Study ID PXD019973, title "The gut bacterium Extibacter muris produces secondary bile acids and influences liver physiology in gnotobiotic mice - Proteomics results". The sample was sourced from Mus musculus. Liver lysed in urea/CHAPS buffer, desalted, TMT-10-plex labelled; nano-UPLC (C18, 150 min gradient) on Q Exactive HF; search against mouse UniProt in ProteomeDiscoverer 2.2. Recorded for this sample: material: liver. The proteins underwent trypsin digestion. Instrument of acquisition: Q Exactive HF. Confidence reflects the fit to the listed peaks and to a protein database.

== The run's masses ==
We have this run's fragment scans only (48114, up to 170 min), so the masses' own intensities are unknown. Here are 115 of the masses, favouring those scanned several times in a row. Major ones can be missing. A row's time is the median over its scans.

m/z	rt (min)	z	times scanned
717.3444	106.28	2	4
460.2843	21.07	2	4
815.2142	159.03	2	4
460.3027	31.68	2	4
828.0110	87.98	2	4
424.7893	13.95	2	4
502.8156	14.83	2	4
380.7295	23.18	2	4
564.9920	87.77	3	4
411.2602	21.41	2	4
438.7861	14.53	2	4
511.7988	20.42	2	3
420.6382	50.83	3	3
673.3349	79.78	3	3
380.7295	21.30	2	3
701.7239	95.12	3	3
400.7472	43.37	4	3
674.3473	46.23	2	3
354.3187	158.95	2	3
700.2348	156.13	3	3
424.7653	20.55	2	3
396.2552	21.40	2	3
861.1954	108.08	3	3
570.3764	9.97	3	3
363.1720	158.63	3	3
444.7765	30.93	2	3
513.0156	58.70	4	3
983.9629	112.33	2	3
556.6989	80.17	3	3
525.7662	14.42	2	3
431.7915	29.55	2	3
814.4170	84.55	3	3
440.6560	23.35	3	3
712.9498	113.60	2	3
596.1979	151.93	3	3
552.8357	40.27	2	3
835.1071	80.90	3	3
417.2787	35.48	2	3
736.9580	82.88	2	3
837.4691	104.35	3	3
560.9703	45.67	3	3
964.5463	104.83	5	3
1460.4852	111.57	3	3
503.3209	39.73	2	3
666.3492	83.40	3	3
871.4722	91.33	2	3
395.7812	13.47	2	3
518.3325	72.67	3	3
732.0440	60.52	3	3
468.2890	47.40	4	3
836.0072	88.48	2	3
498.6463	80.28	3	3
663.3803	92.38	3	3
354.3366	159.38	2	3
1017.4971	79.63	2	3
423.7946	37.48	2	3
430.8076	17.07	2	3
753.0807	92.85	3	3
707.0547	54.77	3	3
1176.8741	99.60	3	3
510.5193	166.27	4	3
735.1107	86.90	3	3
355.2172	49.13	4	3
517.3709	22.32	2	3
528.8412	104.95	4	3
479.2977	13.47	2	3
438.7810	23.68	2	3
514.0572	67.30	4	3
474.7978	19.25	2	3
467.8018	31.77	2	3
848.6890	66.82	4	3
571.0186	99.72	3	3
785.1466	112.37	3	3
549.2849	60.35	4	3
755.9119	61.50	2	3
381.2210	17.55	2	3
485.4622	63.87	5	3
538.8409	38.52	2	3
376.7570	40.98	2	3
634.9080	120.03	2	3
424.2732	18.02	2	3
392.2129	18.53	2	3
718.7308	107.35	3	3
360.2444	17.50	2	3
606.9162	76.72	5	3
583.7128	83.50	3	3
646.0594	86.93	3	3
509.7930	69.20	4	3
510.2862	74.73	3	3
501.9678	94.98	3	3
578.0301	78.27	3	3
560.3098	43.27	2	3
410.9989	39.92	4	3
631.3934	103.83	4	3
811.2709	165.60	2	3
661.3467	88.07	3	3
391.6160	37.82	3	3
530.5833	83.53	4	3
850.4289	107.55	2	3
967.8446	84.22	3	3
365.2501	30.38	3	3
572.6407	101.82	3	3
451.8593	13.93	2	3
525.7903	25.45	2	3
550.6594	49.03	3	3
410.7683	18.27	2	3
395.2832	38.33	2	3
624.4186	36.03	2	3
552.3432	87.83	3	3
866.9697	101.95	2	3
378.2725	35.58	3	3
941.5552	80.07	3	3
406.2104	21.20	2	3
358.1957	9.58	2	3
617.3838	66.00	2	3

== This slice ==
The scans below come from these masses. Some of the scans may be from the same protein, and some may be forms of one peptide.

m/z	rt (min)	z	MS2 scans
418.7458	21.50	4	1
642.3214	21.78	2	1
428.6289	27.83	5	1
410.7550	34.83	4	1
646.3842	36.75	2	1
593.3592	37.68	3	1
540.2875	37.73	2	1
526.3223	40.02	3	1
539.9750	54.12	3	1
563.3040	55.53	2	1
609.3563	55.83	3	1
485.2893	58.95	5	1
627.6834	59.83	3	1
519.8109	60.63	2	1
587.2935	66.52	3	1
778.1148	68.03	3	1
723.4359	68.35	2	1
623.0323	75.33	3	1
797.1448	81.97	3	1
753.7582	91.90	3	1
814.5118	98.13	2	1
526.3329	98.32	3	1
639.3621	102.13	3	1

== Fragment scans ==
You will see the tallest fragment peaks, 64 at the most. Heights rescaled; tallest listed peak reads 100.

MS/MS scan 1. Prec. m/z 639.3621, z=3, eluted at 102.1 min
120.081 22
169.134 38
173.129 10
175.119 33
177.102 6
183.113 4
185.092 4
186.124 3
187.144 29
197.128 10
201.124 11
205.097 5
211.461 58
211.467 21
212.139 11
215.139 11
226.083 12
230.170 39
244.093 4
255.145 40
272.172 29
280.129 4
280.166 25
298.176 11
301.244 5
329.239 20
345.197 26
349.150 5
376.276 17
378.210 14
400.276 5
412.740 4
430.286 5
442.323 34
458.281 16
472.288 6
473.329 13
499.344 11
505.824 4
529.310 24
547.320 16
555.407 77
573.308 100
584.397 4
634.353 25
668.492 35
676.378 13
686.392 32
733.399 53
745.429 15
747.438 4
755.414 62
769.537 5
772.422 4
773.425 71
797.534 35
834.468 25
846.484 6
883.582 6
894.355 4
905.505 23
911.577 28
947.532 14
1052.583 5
Peak identities:
| m/z | ion |
|---|---|
| 175.119 | y1 |
| 272.172 | y2 |
| 472.288 | y4 |
| 529.310 | y5 |
| 676.378 | y6 |
| 733.399 | y7 |
| 846.484 | y8 |
| 947.532 | y9 |
| 345.197 | b1 |
| 458.281 | b2 |
| 573.308 | b3 |
| 686.392 | b4 |
| 773.425 | b5 |
| 255.145 | y2-NH3 |
| 755.414 | b5-H2O |
| 1052.583 | b8-H2O |
| 430.286 | a2 |
| 745.429 | a5 |
| 169.134 | internal PV-CO |
| 173.129 | internal LS-CO |
| 177.102 | internal GF-CO |
| 183.113 | internal LS-H2O |
| 185.092 | internal SP |
| 187.144 | internal TI-CO |
| 197.128 | internal PV |
| 201.124 | internal LS |
| 205.097 | internal GF |
| 215.139 | internal TI |
| 280.166 | internal LSP-H2O |
| 298.176 | internal LSP |
| 349.150 | internal GFGS |
| 120.081 | imm F |
| 230.170 | whole tag |
Putative peptide: [TMT6plex]-DIDLSPVTIGFGSIPR
Reliability: near certain
From: Cytochrome P450 2E1 (Cyp2e1, Q05421)

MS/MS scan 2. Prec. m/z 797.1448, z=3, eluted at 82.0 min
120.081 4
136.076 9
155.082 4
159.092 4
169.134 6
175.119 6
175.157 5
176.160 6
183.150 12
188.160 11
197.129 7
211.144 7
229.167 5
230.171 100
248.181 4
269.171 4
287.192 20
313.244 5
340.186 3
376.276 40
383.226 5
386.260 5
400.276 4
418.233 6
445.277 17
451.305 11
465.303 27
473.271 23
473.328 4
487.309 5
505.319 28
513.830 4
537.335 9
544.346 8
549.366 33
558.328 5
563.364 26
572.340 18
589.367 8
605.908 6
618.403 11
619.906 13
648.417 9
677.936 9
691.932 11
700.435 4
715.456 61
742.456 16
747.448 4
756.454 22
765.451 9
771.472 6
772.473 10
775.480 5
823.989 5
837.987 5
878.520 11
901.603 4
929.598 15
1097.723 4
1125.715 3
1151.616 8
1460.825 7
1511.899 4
Peak identities:
| m/z | ion |
|---|---|
| 376.276 | y1 |
| 505.319 | y2 |
| 618.403 | y3 |
| 715.456 | y4 |
| 878.520 | y5 |
| 1151.616 | y8 |
| 1460.825 | y11 |
| 287.192 | b1 |
| 473.271 | b2 |
| 572.340 | b3 |
| 929.598 | b4 |
| 465.303 | b4(2+) |
| 513.830 | b5(2+) |
| 1125.715 | b6 |
| 563.364 | b6(2+) |
| 619.906 | b7(2+) |
| 648.417 | b8(2+) |
| 691.932 | b9(2+) |
| 1511.899 | b10 |
| 756.454 | b10(2+) |
| 837.987 | b11(2+) |
| 487.309 | y2-H2O |
| 747.448 | b10-H2O(2+) |
| 445.277 | a2 |
| 544.346 | a3 |
| 901.603 | a4 |
| 1097.723 | a6 |
| 169.134 | internal PV-CO |
| 183.150 | internal PL-CO |
| 197.129 | internal PV |
| 211.144 | internal PL |
| 340.186 | internal PLE |
| 136.076 | imm Y |
| 159.092 | imm W |
| 230.171 | whole tag |
Putative peptide: [TMT6plex]-GWVK[TMT6plex]PVIGSEYPLEK[TMT6plex]
Reliability: near certain
From: Quinone oxidoreductase (Cryz, P47199)

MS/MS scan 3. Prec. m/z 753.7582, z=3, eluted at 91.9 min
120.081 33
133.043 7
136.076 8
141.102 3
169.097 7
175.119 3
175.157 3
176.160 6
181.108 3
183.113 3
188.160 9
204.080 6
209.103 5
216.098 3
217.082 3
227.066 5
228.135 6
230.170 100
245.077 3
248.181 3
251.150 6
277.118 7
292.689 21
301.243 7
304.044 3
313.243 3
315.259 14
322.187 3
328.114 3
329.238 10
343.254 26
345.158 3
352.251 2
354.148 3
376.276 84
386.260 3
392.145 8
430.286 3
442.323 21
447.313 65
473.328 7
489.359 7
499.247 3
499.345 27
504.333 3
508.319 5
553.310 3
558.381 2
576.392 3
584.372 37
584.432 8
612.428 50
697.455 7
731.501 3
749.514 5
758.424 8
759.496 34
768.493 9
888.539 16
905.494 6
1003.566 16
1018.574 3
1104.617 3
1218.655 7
Peak identities:
| m/z | ion |
|---|---|
| 376.276 | y1 |
| 447.313 | y2 |
| 584.372 | y3 |
| 292.689 | y3(2+) |
| 697.455 | y4 |
| 768.493 | y5 |
| 343.254 | b1 |
| 442.323 | b2 |
| 499.345 | b3 |
| 612.428 | b4 |
| 759.496 | b5 |
| 888.539 | b6 |
| 1003.566 | b7 |
| 1104.617 | b8 |
| 1218.655 | b9 |
| 430.286 | y2-NH3 |
| 315.259 | a1 |
| 584.432 | a4 |
| 731.501 | a5 |
| 181.108 | internal HA-CO |
| 209.103 | internal HA |
| 216.098 | internal TN |
| 217.082 | internal DT |
| 227.066 | internal ED-H2O |
| 228.135 | internal NL |
| 245.077 | internal ED |
| 251.150 | internal IH |
| 277.118 | internal FE |
| 322.187 | internal AIH |
| 345.158 | internal LC[Carbamidomethyl]A |
| 392.145 | internal FED |
| 120.081 | imm F |
| 133.043 | imm C(cam) |
| 230.170 | whole tag |
Putative peptide: [TMT6plex]-LVGLFEDTNLC[Carbamidomethyl]AIHAK[TMT6plex]
Reliability: near certain
From: Histone H3.3 (H3-3a, P84244) (or a close relative)

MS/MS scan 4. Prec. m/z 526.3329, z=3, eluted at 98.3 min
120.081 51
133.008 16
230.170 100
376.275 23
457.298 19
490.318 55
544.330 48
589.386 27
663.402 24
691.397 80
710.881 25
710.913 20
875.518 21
Peak identities:
| m/z | ion |
|---|---|
| 376.275 | y1 |
| 490.318 | y2 |
| 589.386 | y3 |
| 457.298 | b2 |
| 544.330 | b3 |
| 691.397 | b4 |
| 875.518 | b6 |
| 663.402 | a4 |
| 120.081 | imm F |
| 230.170 | whole tag |
Putative peptide: [TMT6plex]-LNSFIALVNK[TMT6plex]
Reliability: near certain
From: Cytochrome P450 2D26 (Cyp2d26, Q8CIM7)

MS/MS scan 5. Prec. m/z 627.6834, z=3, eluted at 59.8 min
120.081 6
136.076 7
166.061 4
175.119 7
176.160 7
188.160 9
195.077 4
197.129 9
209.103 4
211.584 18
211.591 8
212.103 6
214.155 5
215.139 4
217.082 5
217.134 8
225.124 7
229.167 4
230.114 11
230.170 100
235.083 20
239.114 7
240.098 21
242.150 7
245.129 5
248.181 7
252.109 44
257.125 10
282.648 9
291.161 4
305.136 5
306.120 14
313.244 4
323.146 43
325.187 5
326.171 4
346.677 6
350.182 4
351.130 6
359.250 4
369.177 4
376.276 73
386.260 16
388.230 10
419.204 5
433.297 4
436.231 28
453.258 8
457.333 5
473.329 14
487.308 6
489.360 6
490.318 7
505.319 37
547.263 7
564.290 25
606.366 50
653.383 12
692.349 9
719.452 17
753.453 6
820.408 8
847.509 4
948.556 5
Peak identities:
| m/z | ion |
|---|---|
| 376.276 | y1 |
| 505.319 | y2 |
| 606.366 | y3 |
| 719.452 | y4 |
| 847.509 | y5 |
| 948.556 | y6 |
| 252.109 | b2 |
| 323.146 | b3 |
| 436.231 | b4 |
| 564.290 | b5 |
| 282.648 | b5(2+) |
| 692.349 | b6 |
| 346.677 | b6(2+) |
| 820.408 | b7 |
| 359.250 | y1-NH3 |
| 487.308 | y2-H2O |
| 235.083 | b2-NH3 |
| 305.136 | b3-H2O |
| 306.120 | b3-NH3 |
| 419.204 | b4-NH3 |
| 547.263 | b5-NH3 |
| 197.129 | internal LT-H2O |
| 209.103 | internal HA |
| 212.103 | internal TQ-H2O |
| 214.155 | internal LQ-CO |
| 215.139 | internal LT |
| 230.114 | internal TQ |
| 242.150 | internal LQ |
| 257.125 | internal QQ |
| 230.170 | whole tag |
Putative peptide: NHALQQQLTQLTEK[TMT6plex]
Reliability: near certain
From: Early endosome antigen 1 (Eea1, Q8BL66)

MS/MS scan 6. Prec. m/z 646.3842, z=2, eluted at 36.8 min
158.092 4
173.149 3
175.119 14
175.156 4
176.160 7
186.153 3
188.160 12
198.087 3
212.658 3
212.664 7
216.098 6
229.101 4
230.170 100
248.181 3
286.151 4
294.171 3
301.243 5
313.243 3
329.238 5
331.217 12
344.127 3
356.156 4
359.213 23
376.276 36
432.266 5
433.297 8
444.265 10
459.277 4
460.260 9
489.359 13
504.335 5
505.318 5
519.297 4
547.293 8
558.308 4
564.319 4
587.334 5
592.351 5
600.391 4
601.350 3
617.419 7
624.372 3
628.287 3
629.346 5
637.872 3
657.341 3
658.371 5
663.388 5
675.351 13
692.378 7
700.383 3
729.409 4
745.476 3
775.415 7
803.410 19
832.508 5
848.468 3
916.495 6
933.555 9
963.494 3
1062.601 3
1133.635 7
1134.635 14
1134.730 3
Peak identities:
| m/z | ion |
|---|---|
| 376.276 | y1 |
| 489.359 | y2 |
| 617.419 | y3 |
| 745.476 | y4 |
| 832.508 | y5 |
| 933.555 | y6 |
| 359.213 | b1 |
| 460.260 | b2 |
| 547.293 | b3 |
| 675.351 | b4 |
| 803.410 | b5 |
| 916.495 | b6 |
| 600.391 | y3-NH3 |
| 657.341 | b4-H2O |
| 331.217 | a1 |
| 432.266 | a2 |
| 519.297 | a3 |
| 775.415 | a5 |
| 637.872 | precursor-NH3(2+) |
| 230.170 | whole tag |
Putative peptide: [TMT6plex]-ETSQQLK[TMT6plex]
Reliability: near certain
From: Early endosome antigen 1 (Eea1, Q8BL66) (or a close relative)

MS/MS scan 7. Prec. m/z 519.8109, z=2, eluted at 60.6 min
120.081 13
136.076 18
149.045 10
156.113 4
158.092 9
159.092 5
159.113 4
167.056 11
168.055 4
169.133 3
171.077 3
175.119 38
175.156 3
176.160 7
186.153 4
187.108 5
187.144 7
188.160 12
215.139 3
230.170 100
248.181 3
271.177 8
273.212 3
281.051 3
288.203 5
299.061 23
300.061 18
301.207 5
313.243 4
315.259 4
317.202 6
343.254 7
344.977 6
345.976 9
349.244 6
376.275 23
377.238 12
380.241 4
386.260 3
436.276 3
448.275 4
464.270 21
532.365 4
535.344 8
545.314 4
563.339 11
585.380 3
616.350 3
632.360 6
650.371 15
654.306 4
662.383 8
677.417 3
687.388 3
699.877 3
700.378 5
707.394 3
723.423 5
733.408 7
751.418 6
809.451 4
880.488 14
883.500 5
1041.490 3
Peak identities:
| m/z | ion |
|---|---|
| 175.119 | y1 |
| 288.203 | y2 |
| 662.383 | y6 |
| 377.238 | b1 |
| 464.270 | b2 |
| 563.339 | b3 |
| 650.371 | b4 |
| 751.418 | b5 |
| 158.092 | y1-NH3 |
| 271.177 | y2-NH3 |
| 632.360 | b4-H2O |
| 733.408 | b5-H2O |
| 349.244 | a1 |
| 436.276 | a2 |
| 535.344 | a3 |
| 723.423 | a5 |
| 120.081 | imm F |
| 230.170 | whole tag |
Putative peptide: [TMT6plex]-FSVSTLR
Reliability: near certain
From: Cytochrome P450 2D26 (Cyp2d26, Q8CIM7) (or a close relative)

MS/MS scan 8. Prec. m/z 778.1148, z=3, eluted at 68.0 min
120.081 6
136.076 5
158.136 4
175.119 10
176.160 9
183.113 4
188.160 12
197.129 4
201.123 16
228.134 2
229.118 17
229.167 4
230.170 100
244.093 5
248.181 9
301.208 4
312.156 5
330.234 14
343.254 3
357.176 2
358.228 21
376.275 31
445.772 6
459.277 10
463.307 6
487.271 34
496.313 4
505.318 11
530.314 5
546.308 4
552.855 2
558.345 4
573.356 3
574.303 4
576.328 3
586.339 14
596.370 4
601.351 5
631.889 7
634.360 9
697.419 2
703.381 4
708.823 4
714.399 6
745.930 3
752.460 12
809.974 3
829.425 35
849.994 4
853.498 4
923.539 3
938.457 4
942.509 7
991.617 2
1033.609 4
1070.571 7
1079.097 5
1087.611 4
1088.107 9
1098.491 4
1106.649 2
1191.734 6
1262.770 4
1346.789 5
Peak identities:
| m/z | ion |
|---|---|
| 376.275 | y1 |
| 505.318 | y2 |
| 634.360 | y3 |
| 991.617 | y4 |
| 496.313 | y4(2+) |
| 552.855 | y5(2+) |
| 1191.734 | y6 |
| 596.370 | y6(2+) |
| 1262.770 | y7 |
| 631.889 | y7(2+) |
| 752.460 | y9(2+) |
| 809.974 | y10(2+) |
| 923.539 | y12(2+) |
| 358.228 | b1 |
| 487.271 | b2 |
| 586.339 | b3 |
| 714.399 | b4 |
| 829.425 | b5 |
| 942.509 | b6 |
| 1070.571 | b7 |
| 849.994 | b11(2+) |
| 330.234 | a1 |
| 459.277 | a2 |
| 558.345 | a3 |
| 183.113 | internal SL-H2O |
| 201.123 | internal SL |
| 228.134 | internal VQ |
| 229.118 | internal EV |
| 244.093 | internal QD |
| 357.176 | internal EVQ |
| 230.170 | whole tag |
Putative peptide: [TMT6plex]-QEVQDLQASLK[TMT6plex]EEK[TMT6plex]
Reliability: near certain
From: Early endosome antigen 1 (Eea1, Q8BL66)

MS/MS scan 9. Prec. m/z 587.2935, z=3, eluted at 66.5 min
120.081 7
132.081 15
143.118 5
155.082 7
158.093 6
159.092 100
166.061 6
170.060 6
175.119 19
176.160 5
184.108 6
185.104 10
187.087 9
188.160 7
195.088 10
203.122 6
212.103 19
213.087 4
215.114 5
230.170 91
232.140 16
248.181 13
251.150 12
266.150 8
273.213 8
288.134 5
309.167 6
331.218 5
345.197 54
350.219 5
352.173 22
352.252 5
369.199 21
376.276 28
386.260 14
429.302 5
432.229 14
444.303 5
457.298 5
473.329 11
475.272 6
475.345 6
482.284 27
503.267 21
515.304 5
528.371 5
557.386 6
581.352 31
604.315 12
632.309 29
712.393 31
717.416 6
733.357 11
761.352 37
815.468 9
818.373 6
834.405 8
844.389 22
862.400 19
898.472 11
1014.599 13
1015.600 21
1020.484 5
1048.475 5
Peak identities:
| m/z | ion |
|---|---|
| 175.119 | y1 |
| 232.140 | y2 |
| 369.199 | y3 |
| 185.104 | y3(2+) |
| 482.284 | y4 |
| 581.352 | y5 |
| 712.393 | y6 |
| 898.472 | y7 |
| 345.197 | b1 |
| 432.229 | b2 |
| 503.267 | b3 |
| 632.309 | b4 |
| 761.352 | b5 |
| 862.400 | b6 |
| 1048.475 | b7 |
| 158.093 | y1-NH3 |
| 215.114 | y2-NH3 |
| 352.173 | y3-NH3 |
| 844.389 | b6-H2O |
| 475.272 | a3 |
| 604.315 | a4 |
| 733.357 | a5 |
| 834.405 | a6 |
| 1020.484 | a7 |
| 195.088 | internal HG |
| 251.150 | internal IH |
| 288.134 | internal TW |
| 350.219 | internal VIH |
| 159.092 | imm W |
| 230.170 | whole tag |
Putative peptide: [TMT6plex]-N[Deamidated]SAEETWMVIHGR
Reliability: near certain
From: Cytochrome b5 type B (Cyb5b, Q9CQX2)

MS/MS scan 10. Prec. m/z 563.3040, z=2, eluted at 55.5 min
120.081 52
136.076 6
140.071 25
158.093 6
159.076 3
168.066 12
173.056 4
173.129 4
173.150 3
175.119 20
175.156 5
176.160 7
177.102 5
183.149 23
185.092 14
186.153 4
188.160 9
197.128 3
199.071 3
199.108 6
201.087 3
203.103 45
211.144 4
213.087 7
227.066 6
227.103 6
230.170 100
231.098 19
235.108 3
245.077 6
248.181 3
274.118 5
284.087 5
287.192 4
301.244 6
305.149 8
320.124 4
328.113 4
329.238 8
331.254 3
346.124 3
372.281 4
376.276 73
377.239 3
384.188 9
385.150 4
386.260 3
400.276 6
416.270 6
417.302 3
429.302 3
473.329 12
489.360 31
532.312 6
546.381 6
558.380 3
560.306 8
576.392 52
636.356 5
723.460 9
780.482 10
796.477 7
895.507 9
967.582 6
Peak identities:
| m/z | ion |
|---|---|
| 376.276 | y1 |
| 489.360 | y2 |
| 576.392 | y3 |
| 723.460 | y4 |
| 780.482 | y5 |
| 895.507 | y6 |
| 231.098 | b2 |
| 346.124 | b3 |
| 558.380 | y3-H2O |
| 213.087 | b2-H2O |
| 328.113 | b3-H2O |
| 203.103 | a2 |
| 173.056 | internal DG |
| 227.066 | internal ED-H2O |
| 235.108 | internal FS |
| 245.077 | internal ED |
| 320.124 | internal DGF |
| 120.081 | imm F |
| 230.170 | whole tag |
Putative peptide: TEDGFSLK[TMT6plex]
Reliability: near certain
From: Antithrombin-III (Serpinc1, P32261)

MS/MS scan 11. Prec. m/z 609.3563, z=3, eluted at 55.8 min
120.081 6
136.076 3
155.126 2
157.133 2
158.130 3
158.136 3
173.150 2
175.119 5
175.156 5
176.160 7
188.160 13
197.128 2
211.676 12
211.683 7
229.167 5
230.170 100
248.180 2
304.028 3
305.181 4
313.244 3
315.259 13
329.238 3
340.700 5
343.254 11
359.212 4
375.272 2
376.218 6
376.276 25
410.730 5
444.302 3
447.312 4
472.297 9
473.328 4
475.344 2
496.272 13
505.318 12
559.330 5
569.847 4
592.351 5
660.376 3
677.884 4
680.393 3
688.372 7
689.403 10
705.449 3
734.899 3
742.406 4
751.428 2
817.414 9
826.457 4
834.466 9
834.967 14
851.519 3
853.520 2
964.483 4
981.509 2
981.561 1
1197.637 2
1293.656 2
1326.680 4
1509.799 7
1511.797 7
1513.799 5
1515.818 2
Peak identities:
| m/z | ion |
|---|---|
| 376.276 | y1 |
| 505.318 | y2 |
| 569.847 | y5(2+) |
| 677.884 | y7(2+) |
| 742.406 | y8(2+) |
| 343.254 | b1 |
| 472.297 | b2 |
| 559.330 | b3 |
| 688.372 | b4 |
| 817.414 | b5 |
| 964.483 | b6 |
| 315.259 | a1 |
| 444.302 | a2 |
| 660.376 | a4 |
| 120.081 | imm F |
| 230.170 | whole tag |
Putative peptide: [TMT6plex]-IESEEFK[TMT6plex]EK[TMT6plex]
Reliability: near certain
From: BolA-like protein 3 (Bola3, Q8CEI1)

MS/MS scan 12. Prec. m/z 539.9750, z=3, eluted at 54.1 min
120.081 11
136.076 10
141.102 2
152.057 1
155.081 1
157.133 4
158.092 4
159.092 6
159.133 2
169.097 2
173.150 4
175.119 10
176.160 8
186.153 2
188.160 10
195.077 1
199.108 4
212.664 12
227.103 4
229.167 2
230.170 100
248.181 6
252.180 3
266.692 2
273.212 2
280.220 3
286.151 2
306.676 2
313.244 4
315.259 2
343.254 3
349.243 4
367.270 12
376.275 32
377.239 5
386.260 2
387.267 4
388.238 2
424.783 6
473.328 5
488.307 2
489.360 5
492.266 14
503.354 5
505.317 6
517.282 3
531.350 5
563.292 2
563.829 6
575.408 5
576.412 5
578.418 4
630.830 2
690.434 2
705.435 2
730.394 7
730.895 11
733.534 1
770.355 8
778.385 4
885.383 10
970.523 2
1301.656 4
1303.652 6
Peak identities:
| m/z | ion |
|---|---|
| 376.275 | y1 |
| 733.534 | y2 |
| 367.270 | y2(2+) |
| 424.783 | y3(2+) |
| 563.829 | y5(2+) |
| 377.239 | b1 |
| 492.266 | b2 |
| 770.355 | b4 |
| 885.383 | b5 |
| 349.243 | a1 |
| 120.081 | imm F |
| 136.076 | imm Y |
| 230.170 | whole tag |
Putative peptide: [TMT6plex]-FDYDDK[TMT6plex]K[TMT6plex]
Reliability: near certain
From: Cytochrome P450 2E1 (Cyp2e1, Q05421)

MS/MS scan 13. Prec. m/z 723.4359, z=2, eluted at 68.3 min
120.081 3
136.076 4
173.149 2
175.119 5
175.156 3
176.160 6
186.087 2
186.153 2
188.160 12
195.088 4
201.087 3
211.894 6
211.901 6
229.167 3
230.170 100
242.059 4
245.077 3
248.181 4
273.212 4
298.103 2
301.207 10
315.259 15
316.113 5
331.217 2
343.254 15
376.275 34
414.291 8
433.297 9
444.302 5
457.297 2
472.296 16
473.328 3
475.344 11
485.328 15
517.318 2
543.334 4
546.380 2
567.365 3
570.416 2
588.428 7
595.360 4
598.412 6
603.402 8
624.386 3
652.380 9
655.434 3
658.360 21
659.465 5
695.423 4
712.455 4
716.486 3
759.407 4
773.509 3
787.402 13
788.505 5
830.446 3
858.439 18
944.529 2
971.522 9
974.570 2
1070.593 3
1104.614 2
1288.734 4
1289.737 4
Peak identities:
| m/z | ion |
|---|---|
| 376.275 | y1 |
| 475.344 | y2 |
| 588.428 | y3 |
| 788.505 | y5 |
| 974.570 | y7 |
| 343.254 | b1 |
| 472.296 | b2 |
| 543.334 | b3 |
| 658.360 | b4 |
| 858.439 | b6 |
| 971.522 | b7 |
| 1070.593 | b8 |
| 570.416 | y3-H2O |
| 315.259 | a1 |
| 444.302 | a2 |
| 830.446 | a6 |
| 298.103 | internal EAD-H2O |
| 316.113 | internal EAD |
| 230.170 | whole tag |
Putative peptide: [TMT6plex]-LEADAELVK[TMT6plex]
Reliability: likely
Alternative assignments: [TMT6plex]-LEADALEVK[TMT6plex] - long shot
Two adjacent residues could be the other way round.
Probably co-isolated: [TMT6plex]-ALALGGTC[Carbamidomethyl]TGEHGIGLGK[TMT6plex], charge 3, m/z 724.07; its peaks: b2 414.291, y2 433.297, b3 485.328, y3 546.380, b4 598.412, y4 603.402, b5 655.434, b6 712.455, y5 716.486, y6 773.509

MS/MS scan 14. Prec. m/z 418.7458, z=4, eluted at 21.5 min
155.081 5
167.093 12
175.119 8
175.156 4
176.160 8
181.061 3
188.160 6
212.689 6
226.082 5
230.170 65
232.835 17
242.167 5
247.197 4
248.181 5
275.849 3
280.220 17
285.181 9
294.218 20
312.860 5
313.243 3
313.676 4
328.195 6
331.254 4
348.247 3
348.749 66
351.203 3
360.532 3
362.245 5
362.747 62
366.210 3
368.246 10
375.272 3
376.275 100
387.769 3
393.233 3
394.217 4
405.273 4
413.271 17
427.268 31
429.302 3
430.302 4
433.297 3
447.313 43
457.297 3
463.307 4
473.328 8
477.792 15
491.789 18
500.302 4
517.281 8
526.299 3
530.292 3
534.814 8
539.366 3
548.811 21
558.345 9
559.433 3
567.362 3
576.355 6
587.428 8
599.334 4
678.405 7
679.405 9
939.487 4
Peak identities:
| m/z | ion |
|---|---|
| 376.275 | y1 |
| 447.313 | y2 |
| 576.355 | y3 |
| 587.428 | b1 |
| 294.218 | b1(2+) |
| 362.747 | b2(2+) |
| 242.167 | b2(3+) |
| 427.268 | b3(2+) |
| 285.181 | b3(3+) |
| 491.789 | b4(2+) |
| 328.195 | b4(3+) |
| 548.811 | b5(2+) |
| 366.210 | b5(3+) |
| 429.302 | y2-H2O |
| 558.345 | y3-H2O |
| 559.433 | a1 |
| 230.170 | whole tag |
Putative peptide: [TMT6plex]-K[TMT6plex]HEENEAK[TMT6plex]
Reliability: near certain
From: Early endosome antigen 1 (Eea1, Q8BL66)

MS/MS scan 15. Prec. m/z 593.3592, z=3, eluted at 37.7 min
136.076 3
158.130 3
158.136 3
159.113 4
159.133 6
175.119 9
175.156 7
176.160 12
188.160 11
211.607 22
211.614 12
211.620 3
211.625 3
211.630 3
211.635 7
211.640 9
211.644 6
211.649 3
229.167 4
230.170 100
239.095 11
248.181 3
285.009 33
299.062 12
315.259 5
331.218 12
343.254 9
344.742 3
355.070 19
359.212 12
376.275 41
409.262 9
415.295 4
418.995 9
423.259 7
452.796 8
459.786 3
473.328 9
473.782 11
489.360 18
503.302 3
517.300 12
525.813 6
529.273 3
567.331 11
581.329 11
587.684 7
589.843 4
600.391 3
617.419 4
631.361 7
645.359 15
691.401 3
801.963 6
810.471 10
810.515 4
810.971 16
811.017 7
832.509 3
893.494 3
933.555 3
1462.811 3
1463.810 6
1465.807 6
Compared with scan 6, this peptide measures about 486.30 Da heavier. The peaks in common include scan 6's b1, y1, y2, y3, y5 and y6.
Peak identities:
| m/z | ion |
|---|---|
| 376.275 | y1 |
| 489.360 | y2 |
| 617.419 | y3 |
| 832.509 | y5 |
| 933.555 | y6 |
| 359.212 | b1 |
| 423.259 | b3(2+) |
| 473.782 | b4(2+) |
| 517.300 | b5(2+) |
| 581.329 | b6(2+) |
| 645.359 | b7(2+) |
| 600.391 | y3-NH3 |
| 331.218 | a1 |
| 587.684 | precursor-NH3(3+) |
| 230.170 | whole tag |
Putative peptide: [TMT6plex]-EK[TMT6plex]ETSQQLK[TMT6plex]
Reliability: near certain
From: Early endosome antigen 1 (Eea1, Q8BL66)

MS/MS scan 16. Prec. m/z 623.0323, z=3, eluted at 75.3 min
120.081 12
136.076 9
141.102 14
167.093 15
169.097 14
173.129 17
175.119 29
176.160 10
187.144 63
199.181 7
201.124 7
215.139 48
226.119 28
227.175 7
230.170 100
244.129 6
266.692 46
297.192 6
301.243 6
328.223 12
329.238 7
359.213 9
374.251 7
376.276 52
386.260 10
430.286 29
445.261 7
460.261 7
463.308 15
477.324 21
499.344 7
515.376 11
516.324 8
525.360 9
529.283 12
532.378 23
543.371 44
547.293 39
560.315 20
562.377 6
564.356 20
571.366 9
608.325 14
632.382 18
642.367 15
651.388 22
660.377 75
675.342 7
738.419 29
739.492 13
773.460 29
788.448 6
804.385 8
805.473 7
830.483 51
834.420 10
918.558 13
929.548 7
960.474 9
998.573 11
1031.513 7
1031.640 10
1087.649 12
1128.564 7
Peak identities:
| m/z | ion |
|---|---|
| 376.276 | y1 |
| 477.324 | y2 |
| 564.356 | y3 |
| 651.388 | y4 |
| 738.419 | y5 |
| 359.213 | b1 |
| 460.261 | b2 |
| 547.293 | b3 |
| 660.377 | b4 |
| 773.460 | b5 |
| 830.483 | b6 |
| 929.548 | b7 |
| 529.283 | b3-H2O |
| 642.367 | b4-H2O |
| 998.573 | b8-H2O |
| 632.382 | a4 |
| 226.119 | internal GVS-H2O |
| 244.129 | internal GVS |
| 230.170 | whole tag |
Putative peptide: [TMT6plex]-ETSIIGVSLSSSTK[TMT6plex]
Reliability: near certain
From: Quinone oxidoreductase (Cryz, P47199)

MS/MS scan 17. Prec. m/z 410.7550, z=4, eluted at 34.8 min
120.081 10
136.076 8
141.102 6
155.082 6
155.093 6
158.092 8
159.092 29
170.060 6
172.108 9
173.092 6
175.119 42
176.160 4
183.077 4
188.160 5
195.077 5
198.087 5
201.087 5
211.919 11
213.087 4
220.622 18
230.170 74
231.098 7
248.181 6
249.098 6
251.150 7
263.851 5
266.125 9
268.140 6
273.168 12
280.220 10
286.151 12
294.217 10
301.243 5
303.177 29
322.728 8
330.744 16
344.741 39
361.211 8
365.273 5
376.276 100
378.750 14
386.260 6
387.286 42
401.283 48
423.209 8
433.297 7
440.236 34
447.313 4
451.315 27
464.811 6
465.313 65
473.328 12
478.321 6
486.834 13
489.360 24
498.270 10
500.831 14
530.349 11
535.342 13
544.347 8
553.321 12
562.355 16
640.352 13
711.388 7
Peak identities:
| m/z | ion |
|---|---|
| 175.119 | y1 |
| 303.177 | y2 |
| 440.236 | y3 |
| 220.622 | y3(2+) |
| 553.321 | y4 |
| 640.352 | y5 |
| 711.388 | y6 |
| 294.217 | b1(2+) |
| 344.741 | b2(2+) |
| 401.283 | b3(2+) |
| 465.313 | b4(2+) |
| 500.831 | b5(2+) |
| 544.347 | b6(2+) |
| 158.092 | y1-NH3 |
| 286.151 | y2-NH3 |
| 423.209 | y3-NH3 |
| 535.342 | b6-H2O(2+) |
| 230.170 | whole tag |
Putative peptide: [TMT6plex]-K[TMT6plex]TLQASLHQR
Reliability: near certain
From: Early endosome antigen 1 (Eea1, Q8BL66)

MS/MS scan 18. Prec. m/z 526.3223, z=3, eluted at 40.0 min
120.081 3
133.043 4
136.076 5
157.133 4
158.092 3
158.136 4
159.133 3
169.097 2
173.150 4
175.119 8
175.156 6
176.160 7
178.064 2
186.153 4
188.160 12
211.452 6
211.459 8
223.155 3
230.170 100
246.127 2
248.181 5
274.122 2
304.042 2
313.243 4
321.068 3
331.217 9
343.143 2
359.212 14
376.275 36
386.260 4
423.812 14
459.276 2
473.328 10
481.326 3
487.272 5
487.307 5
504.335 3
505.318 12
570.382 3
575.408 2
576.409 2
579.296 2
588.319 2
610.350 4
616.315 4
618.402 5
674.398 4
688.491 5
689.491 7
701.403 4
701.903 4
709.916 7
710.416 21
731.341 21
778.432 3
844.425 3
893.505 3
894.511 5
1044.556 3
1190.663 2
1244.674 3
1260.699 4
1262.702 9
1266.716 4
Peak identities:
| m/z | ion |
|---|---|
| 376.275 | y1 |
| 423.812 | y3(2+) |
| 481.326 | y4(2+) |
| 359.212 | b1 |
| 487.272 | b2 |
| 616.315 | b3 |
| 731.341 | b4 |
| 844.425 | b5 |
| 331.217 | a1 |
| 459.276 | a2 |
| 588.319 | a3 |
| 230.170 | whole tag |
Putative peptide: [TMT6plex]-EQEDLK[TMT6plex]K[TMT6plex]
Reliability: near certain
From: Early endosome antigen 1 (Eea1, Q8BL66)

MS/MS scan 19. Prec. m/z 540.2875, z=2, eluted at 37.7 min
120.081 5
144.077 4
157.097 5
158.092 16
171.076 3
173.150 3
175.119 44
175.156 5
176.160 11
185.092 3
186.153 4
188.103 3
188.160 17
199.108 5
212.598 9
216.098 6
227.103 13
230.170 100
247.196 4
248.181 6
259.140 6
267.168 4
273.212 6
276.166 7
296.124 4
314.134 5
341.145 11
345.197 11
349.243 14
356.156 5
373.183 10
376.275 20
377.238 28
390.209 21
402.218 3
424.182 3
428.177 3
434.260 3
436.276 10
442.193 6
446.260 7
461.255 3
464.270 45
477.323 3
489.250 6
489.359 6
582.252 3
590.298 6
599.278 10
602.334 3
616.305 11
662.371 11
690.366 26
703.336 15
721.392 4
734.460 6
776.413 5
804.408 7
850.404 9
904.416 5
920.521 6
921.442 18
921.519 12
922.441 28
Peak identities:
| m/z | ion |
|---|---|
| 175.119 | y1 |
| 276.166 | y2 |
| 390.209 | y3 |
| 616.305 | y5 |
| 703.336 | y6 |
| 377.238 | b1 |
| 464.270 | b2 |
| 690.366 | b4 |
| 804.408 | b5 |
| 158.092 | y1-NH3 |
| 259.140 | y2-NH3 |
| 373.183 | y3-NH3 |
| 599.278 | y5-NH3 |
| 446.260 | b2-H2O |
| 349.243 | a1 |
| 436.276 | a2 |
| 662.371 | a4 |
| 776.413 | a5 |
| 296.124 | internal SPE-H2O |
| 314.134 | internal SPE |
| 341.145 | internal PEN |
| 428.177 | internal SPEN |
| 442.193 | internal PENT |
| 120.081 | imm F |
| 230.170 | whole tag |
Putative peptide: [TMT6plex]-FSPENTR
Reliability: near certain
From: Antithrombin-III (Serpinc1, P32261) (or a close relative)

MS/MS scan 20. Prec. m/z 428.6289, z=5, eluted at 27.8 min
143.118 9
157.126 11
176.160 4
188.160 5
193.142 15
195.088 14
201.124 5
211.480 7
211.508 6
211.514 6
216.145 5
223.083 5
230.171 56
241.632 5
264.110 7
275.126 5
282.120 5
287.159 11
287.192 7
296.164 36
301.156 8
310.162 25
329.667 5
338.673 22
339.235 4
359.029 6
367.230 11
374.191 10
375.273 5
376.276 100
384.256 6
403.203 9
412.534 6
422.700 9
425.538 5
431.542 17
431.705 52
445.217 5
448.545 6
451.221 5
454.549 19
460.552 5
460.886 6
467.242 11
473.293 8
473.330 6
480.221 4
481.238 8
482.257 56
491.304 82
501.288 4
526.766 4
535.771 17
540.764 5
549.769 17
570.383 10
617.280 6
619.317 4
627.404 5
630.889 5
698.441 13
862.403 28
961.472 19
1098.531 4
Peak identities:
| m/z | ion |
|---|---|
| 376.276 | y1 |
| 491.304 | y2 |
| 367.230 | b1 |
| 482.257 | b2 |
| 241.632 | b2(2+) |
| 619.317 | b3 |
| 310.162 | b3(2+) |
| 338.673 | b4(2+) |
| 374.191 | b5(2+) |
| 862.403 | b6 |
| 431.705 | b6(2+) |
| 961.472 | b7 |
| 481.238 | b7(2+) |
| 1098.531 | b8 |
| 549.769 | b8(2+) |
| 412.534 | b9(3+) |
| 431.542 | b10(3+) |
| 460.552 | b11(3+) |
| 473.293 | y2-H2O |
| 301.156 | b3-H2O(2+) |
| 329.667 | b4-H2O(2+) |
| 422.700 | b6-H2O(2+) |
| 540.764 | b8-H2O(2+) |
| 339.235 | a1 |
| 195.088 | internal HG |
| 264.110 | internal HGS-H2O |
| 275.126 | internal HH |
| 282.120 | internal HGS |
| 230.171 | whole tag |
| 460.886 | b11(3+) iso1 |
Putative peptide: [TMT6plex]-HDHGADVHHGSVGLDK[TMT6plex]
Reliability: near certain
From: Multiple coagulation factor deficiency protein 2 homolog (Mcfd2, Q8K5B2)

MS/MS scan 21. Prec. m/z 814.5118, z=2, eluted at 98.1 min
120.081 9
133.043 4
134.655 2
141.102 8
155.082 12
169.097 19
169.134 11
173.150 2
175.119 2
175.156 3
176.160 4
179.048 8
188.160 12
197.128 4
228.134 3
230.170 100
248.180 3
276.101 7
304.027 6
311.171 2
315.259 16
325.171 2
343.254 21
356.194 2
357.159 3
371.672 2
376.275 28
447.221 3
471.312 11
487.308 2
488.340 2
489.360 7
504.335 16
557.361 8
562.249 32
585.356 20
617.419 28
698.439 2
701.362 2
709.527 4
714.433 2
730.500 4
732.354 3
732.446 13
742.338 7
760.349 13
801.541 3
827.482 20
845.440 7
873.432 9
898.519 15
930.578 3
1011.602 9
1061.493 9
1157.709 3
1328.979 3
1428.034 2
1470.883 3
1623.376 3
Peak identities:
| m/z | ion |
|---|---|
| 376.275 | y1 |
| 504.335 | y2 |
| 617.419 | y3 |
| 730.500 | y4 |
| 801.541 | y5 |
| 930.578 | y6 |
| 1157.709 | y8 |
| 343.254 | b1 |
| 471.312 | b2 |
| 585.356 | b3 |
| 698.439 | b4 |
| 827.482 | b5 |
| 898.519 | b6 |
| 1011.602 | b7 |
| 487.308 | y2-NH3 |
| 315.259 | a1 |
| 557.361 | a3 |
| 356.194 | internal QNL |
| 230.170 | whole tag |
Putative peptide: [TMT6plex]-IQNLEALLQK[TMT6plex]
Reliability: near certain
From: Early endosome antigen 1 (Eea1, Q8BL66)

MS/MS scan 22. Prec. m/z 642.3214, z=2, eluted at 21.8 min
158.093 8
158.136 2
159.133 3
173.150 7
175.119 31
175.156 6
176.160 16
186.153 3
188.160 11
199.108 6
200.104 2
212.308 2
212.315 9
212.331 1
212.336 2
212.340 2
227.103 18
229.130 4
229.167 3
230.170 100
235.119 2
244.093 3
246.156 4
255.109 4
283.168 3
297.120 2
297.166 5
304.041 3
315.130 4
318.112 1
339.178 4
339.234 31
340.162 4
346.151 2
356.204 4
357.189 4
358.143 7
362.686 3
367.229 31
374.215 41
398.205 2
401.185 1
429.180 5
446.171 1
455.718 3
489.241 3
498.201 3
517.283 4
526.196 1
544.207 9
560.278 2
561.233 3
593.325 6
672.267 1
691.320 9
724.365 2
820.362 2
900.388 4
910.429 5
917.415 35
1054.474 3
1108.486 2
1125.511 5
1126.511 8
Peak identities:
| m/z | ion |
|---|---|
| 175.119 | y1 |
| 246.156 | y2 |
| 374.215 | y3 |
| 489.241 | y4 |
| 560.278 | y5 |
| 691.320 | y6 |
| 820.362 | y7 |
| 917.415 | y8 |
| 367.229 | b1 |
| 593.325 | b3 |
| 724.365 | b4 |
| 362.686 | b4(2+) |
| 398.205 | b5(2+) |
| 910.429 | b6 |
| 455.718 | b6(2+) |
| 158.093 | y1-NH3 |
| 229.130 | y2-NH3 |
| 356.204 | y3-H2O |
| 357.189 | y3-NH3 |
| 900.388 | y8-NH3 |
| 339.234 | a1 |
| 199.108 | internal PE-CO |
| 200.104 | internal QA |
| 227.103 | internal PE |
| 244.093 | internal DQ |
| 315.130 | internal ADQ |
| 318.112 | internal MAD |
| 358.143 | internal PEM |
| 429.180 | internal PEMA |
| 446.171 | internal MADQ |
| 544.207 | internal PEMAD |
| 672.267 | internal PEMADQ |
| 230.170 | whole tag |
Putative peptide: [TMT6plex]-HPEMADQAR
Reliability: near certain
From: Cytochrome P450 2D26 (Cyp2d26, Q8CIM7) (or a close relative)

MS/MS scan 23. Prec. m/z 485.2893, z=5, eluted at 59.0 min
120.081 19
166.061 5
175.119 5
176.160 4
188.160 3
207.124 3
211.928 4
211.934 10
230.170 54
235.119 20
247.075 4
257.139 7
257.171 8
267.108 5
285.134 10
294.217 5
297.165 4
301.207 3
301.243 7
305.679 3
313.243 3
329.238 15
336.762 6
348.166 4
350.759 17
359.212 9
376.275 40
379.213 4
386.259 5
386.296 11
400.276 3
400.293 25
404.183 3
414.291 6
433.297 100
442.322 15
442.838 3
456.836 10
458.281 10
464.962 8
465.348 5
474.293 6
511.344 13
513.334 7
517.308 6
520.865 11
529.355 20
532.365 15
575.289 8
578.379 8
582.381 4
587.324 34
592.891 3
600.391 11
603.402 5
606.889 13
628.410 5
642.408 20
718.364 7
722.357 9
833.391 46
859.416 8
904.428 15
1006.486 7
Peak identities:
| m/z | ion |
|---|---|
| 376.275 | y1 |
| 513.334 | y2 |
| 257.171 | y2(2+) |
| 294.217 | b1(2+) |
| 350.759 | b2(2+) |
| 400.293 | b3(2+) |
| 456.836 | b4(2+) |
| 520.865 | b5(2+) |
| 578.379 | b6(2+) |
| 606.889 | b7(2+) |
| 642.408 | b8(2+) |
| 474.293 | b9(3+) |
| 517.308 | b10(3+) |
| 305.679 | y3-NH3(2+) |
| 379.213 | y4-NH3(2+) |
| 120.081 | imm F |
| 230.170 | whole tag |
Putative peptide: [TMT6plex]-K[TMT6plex]LVLQN[Deamidated]GAHEVFNHK[TMT6plex]
Reliability: near certain
From: Quinone oxidoreductase (Cryz, P47199)

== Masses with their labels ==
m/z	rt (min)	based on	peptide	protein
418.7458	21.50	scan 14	[TMT6plex]-K[TMT6plex]HEENEAK[TMT6plex]	Eea1
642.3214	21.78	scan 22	[TMT6plex]-HPEMADQAR	Cyp2d26 (or a close relative)
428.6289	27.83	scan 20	[TMT6plex]-HDHGADVHHGSVGLDK[TMT6plex]	Mcfd2
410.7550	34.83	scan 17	[TMT6plex]-K[TMT6plex]TLQASLHQR	Eea1
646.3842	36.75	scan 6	[TMT6plex]-ETSQQLK[TMT6plex]	Eea1 (or a close relative)
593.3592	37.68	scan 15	[TMT6plex]-EK[TMT6plex]ETSQQLK[TMT6plex]	Eea1
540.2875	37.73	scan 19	[TMT6plex]-FSPENTR	Serpinc1 (or a close relative)
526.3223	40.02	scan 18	[TMT6plex]-EQEDLK[TMT6plex]K[TMT6plex]	Eea1
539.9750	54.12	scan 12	[TMT6plex]-FDYDDK[TMT6plex]K[TMT6plex]	Cyp2e1
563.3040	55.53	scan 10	TEDGFSLK[TMT6plex]	Serpinc1
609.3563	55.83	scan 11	[TMT6plex]-IESEEFK[TMT6plex]EK[TMT6plex]	Bola3
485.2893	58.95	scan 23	[TMT6plex]-K[TMT6plex]LVLQN[Deamidated]GAHEVFNHK[TMT6plex]	Cryz
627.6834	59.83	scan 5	NHALQQQLTQLTEK[TMT6plex]	Eea1
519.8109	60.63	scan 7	[TMT6plex]-FSVSTLR	Cyp2d26 (or a close relative)
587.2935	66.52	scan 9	[TMT6plex]-N[Deamidated]SAEETWMVIHGR	Cyb5b
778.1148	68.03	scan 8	[TMT6plex]-QEVQDLQASLK[TMT6plex]EEK[TMT6plex]	Eea1
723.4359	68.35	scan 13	[TMT6plex]-LEADAELVK[TMT6plex] (uncertain)	-
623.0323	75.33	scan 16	[TMT6plex]-ETSIIGVSLSSSTK[TMT6plex]	Cryz
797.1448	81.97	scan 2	[TMT6plex]-GWVK[TMT6plex]PVIGSEYPLEK[TMT6plex]	Cryz
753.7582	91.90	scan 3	[TMT6plex]-LVGLFEDTNLC[Carbamidomethyl]AIHAK[TMT6plex]	H3-3a (or a close relative)
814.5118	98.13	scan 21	[TMT6plex]-IQNLEALLQK[TMT6plex]	Eea1
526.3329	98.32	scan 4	[TMT6plex]-LNSFIALVNK[TMT6plex]	Cyp2d26
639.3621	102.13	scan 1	[TMT6plex]-DIDLSPVTIGFGSIPR	Cyp2e1

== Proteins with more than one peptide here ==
- Scans 1 and 12: 2 peptides of Cytochrome P450 2E1 (Cyp2e1, Q05421). These scans cover residues 189-195 and 468-483 of its 493 residues.
- Scans 2, 16 and 23: 3 peptides of Quinone oxidoreductase (Cryz, P47199). These scans cover residues 187-201, 265-278 and 295-309 of its 331 residues.
- Scans 4, 7 and 22: 3 peptides of Cytochrome P450 2D26 (Cyp2d26, Q8CIM7). These scans cover residues 137-143, 247-256 and 347-355 of its 500 residues. 2 of the peptides could also come from a close relative.
- Scans 5, 6, 8, 14, 15, 17, 18 and 21: 8 peptides of Early endosome antigen 1 (Eea1, Q8BL66). These scans cover residues 90-103, 333-342, 525-534, 570-583, 911-917, 922-930 and 1231-1238 of its 1411 residues. 1 of the peptides could also come from a close relative.
- Scans 10 and 19: 2 peptides of Antithrombin-III (Serpinc1, P32261). These scans cover residues 262-268 and 358-365 of its 465 residues. 1 of the peptides could also come from a close relative.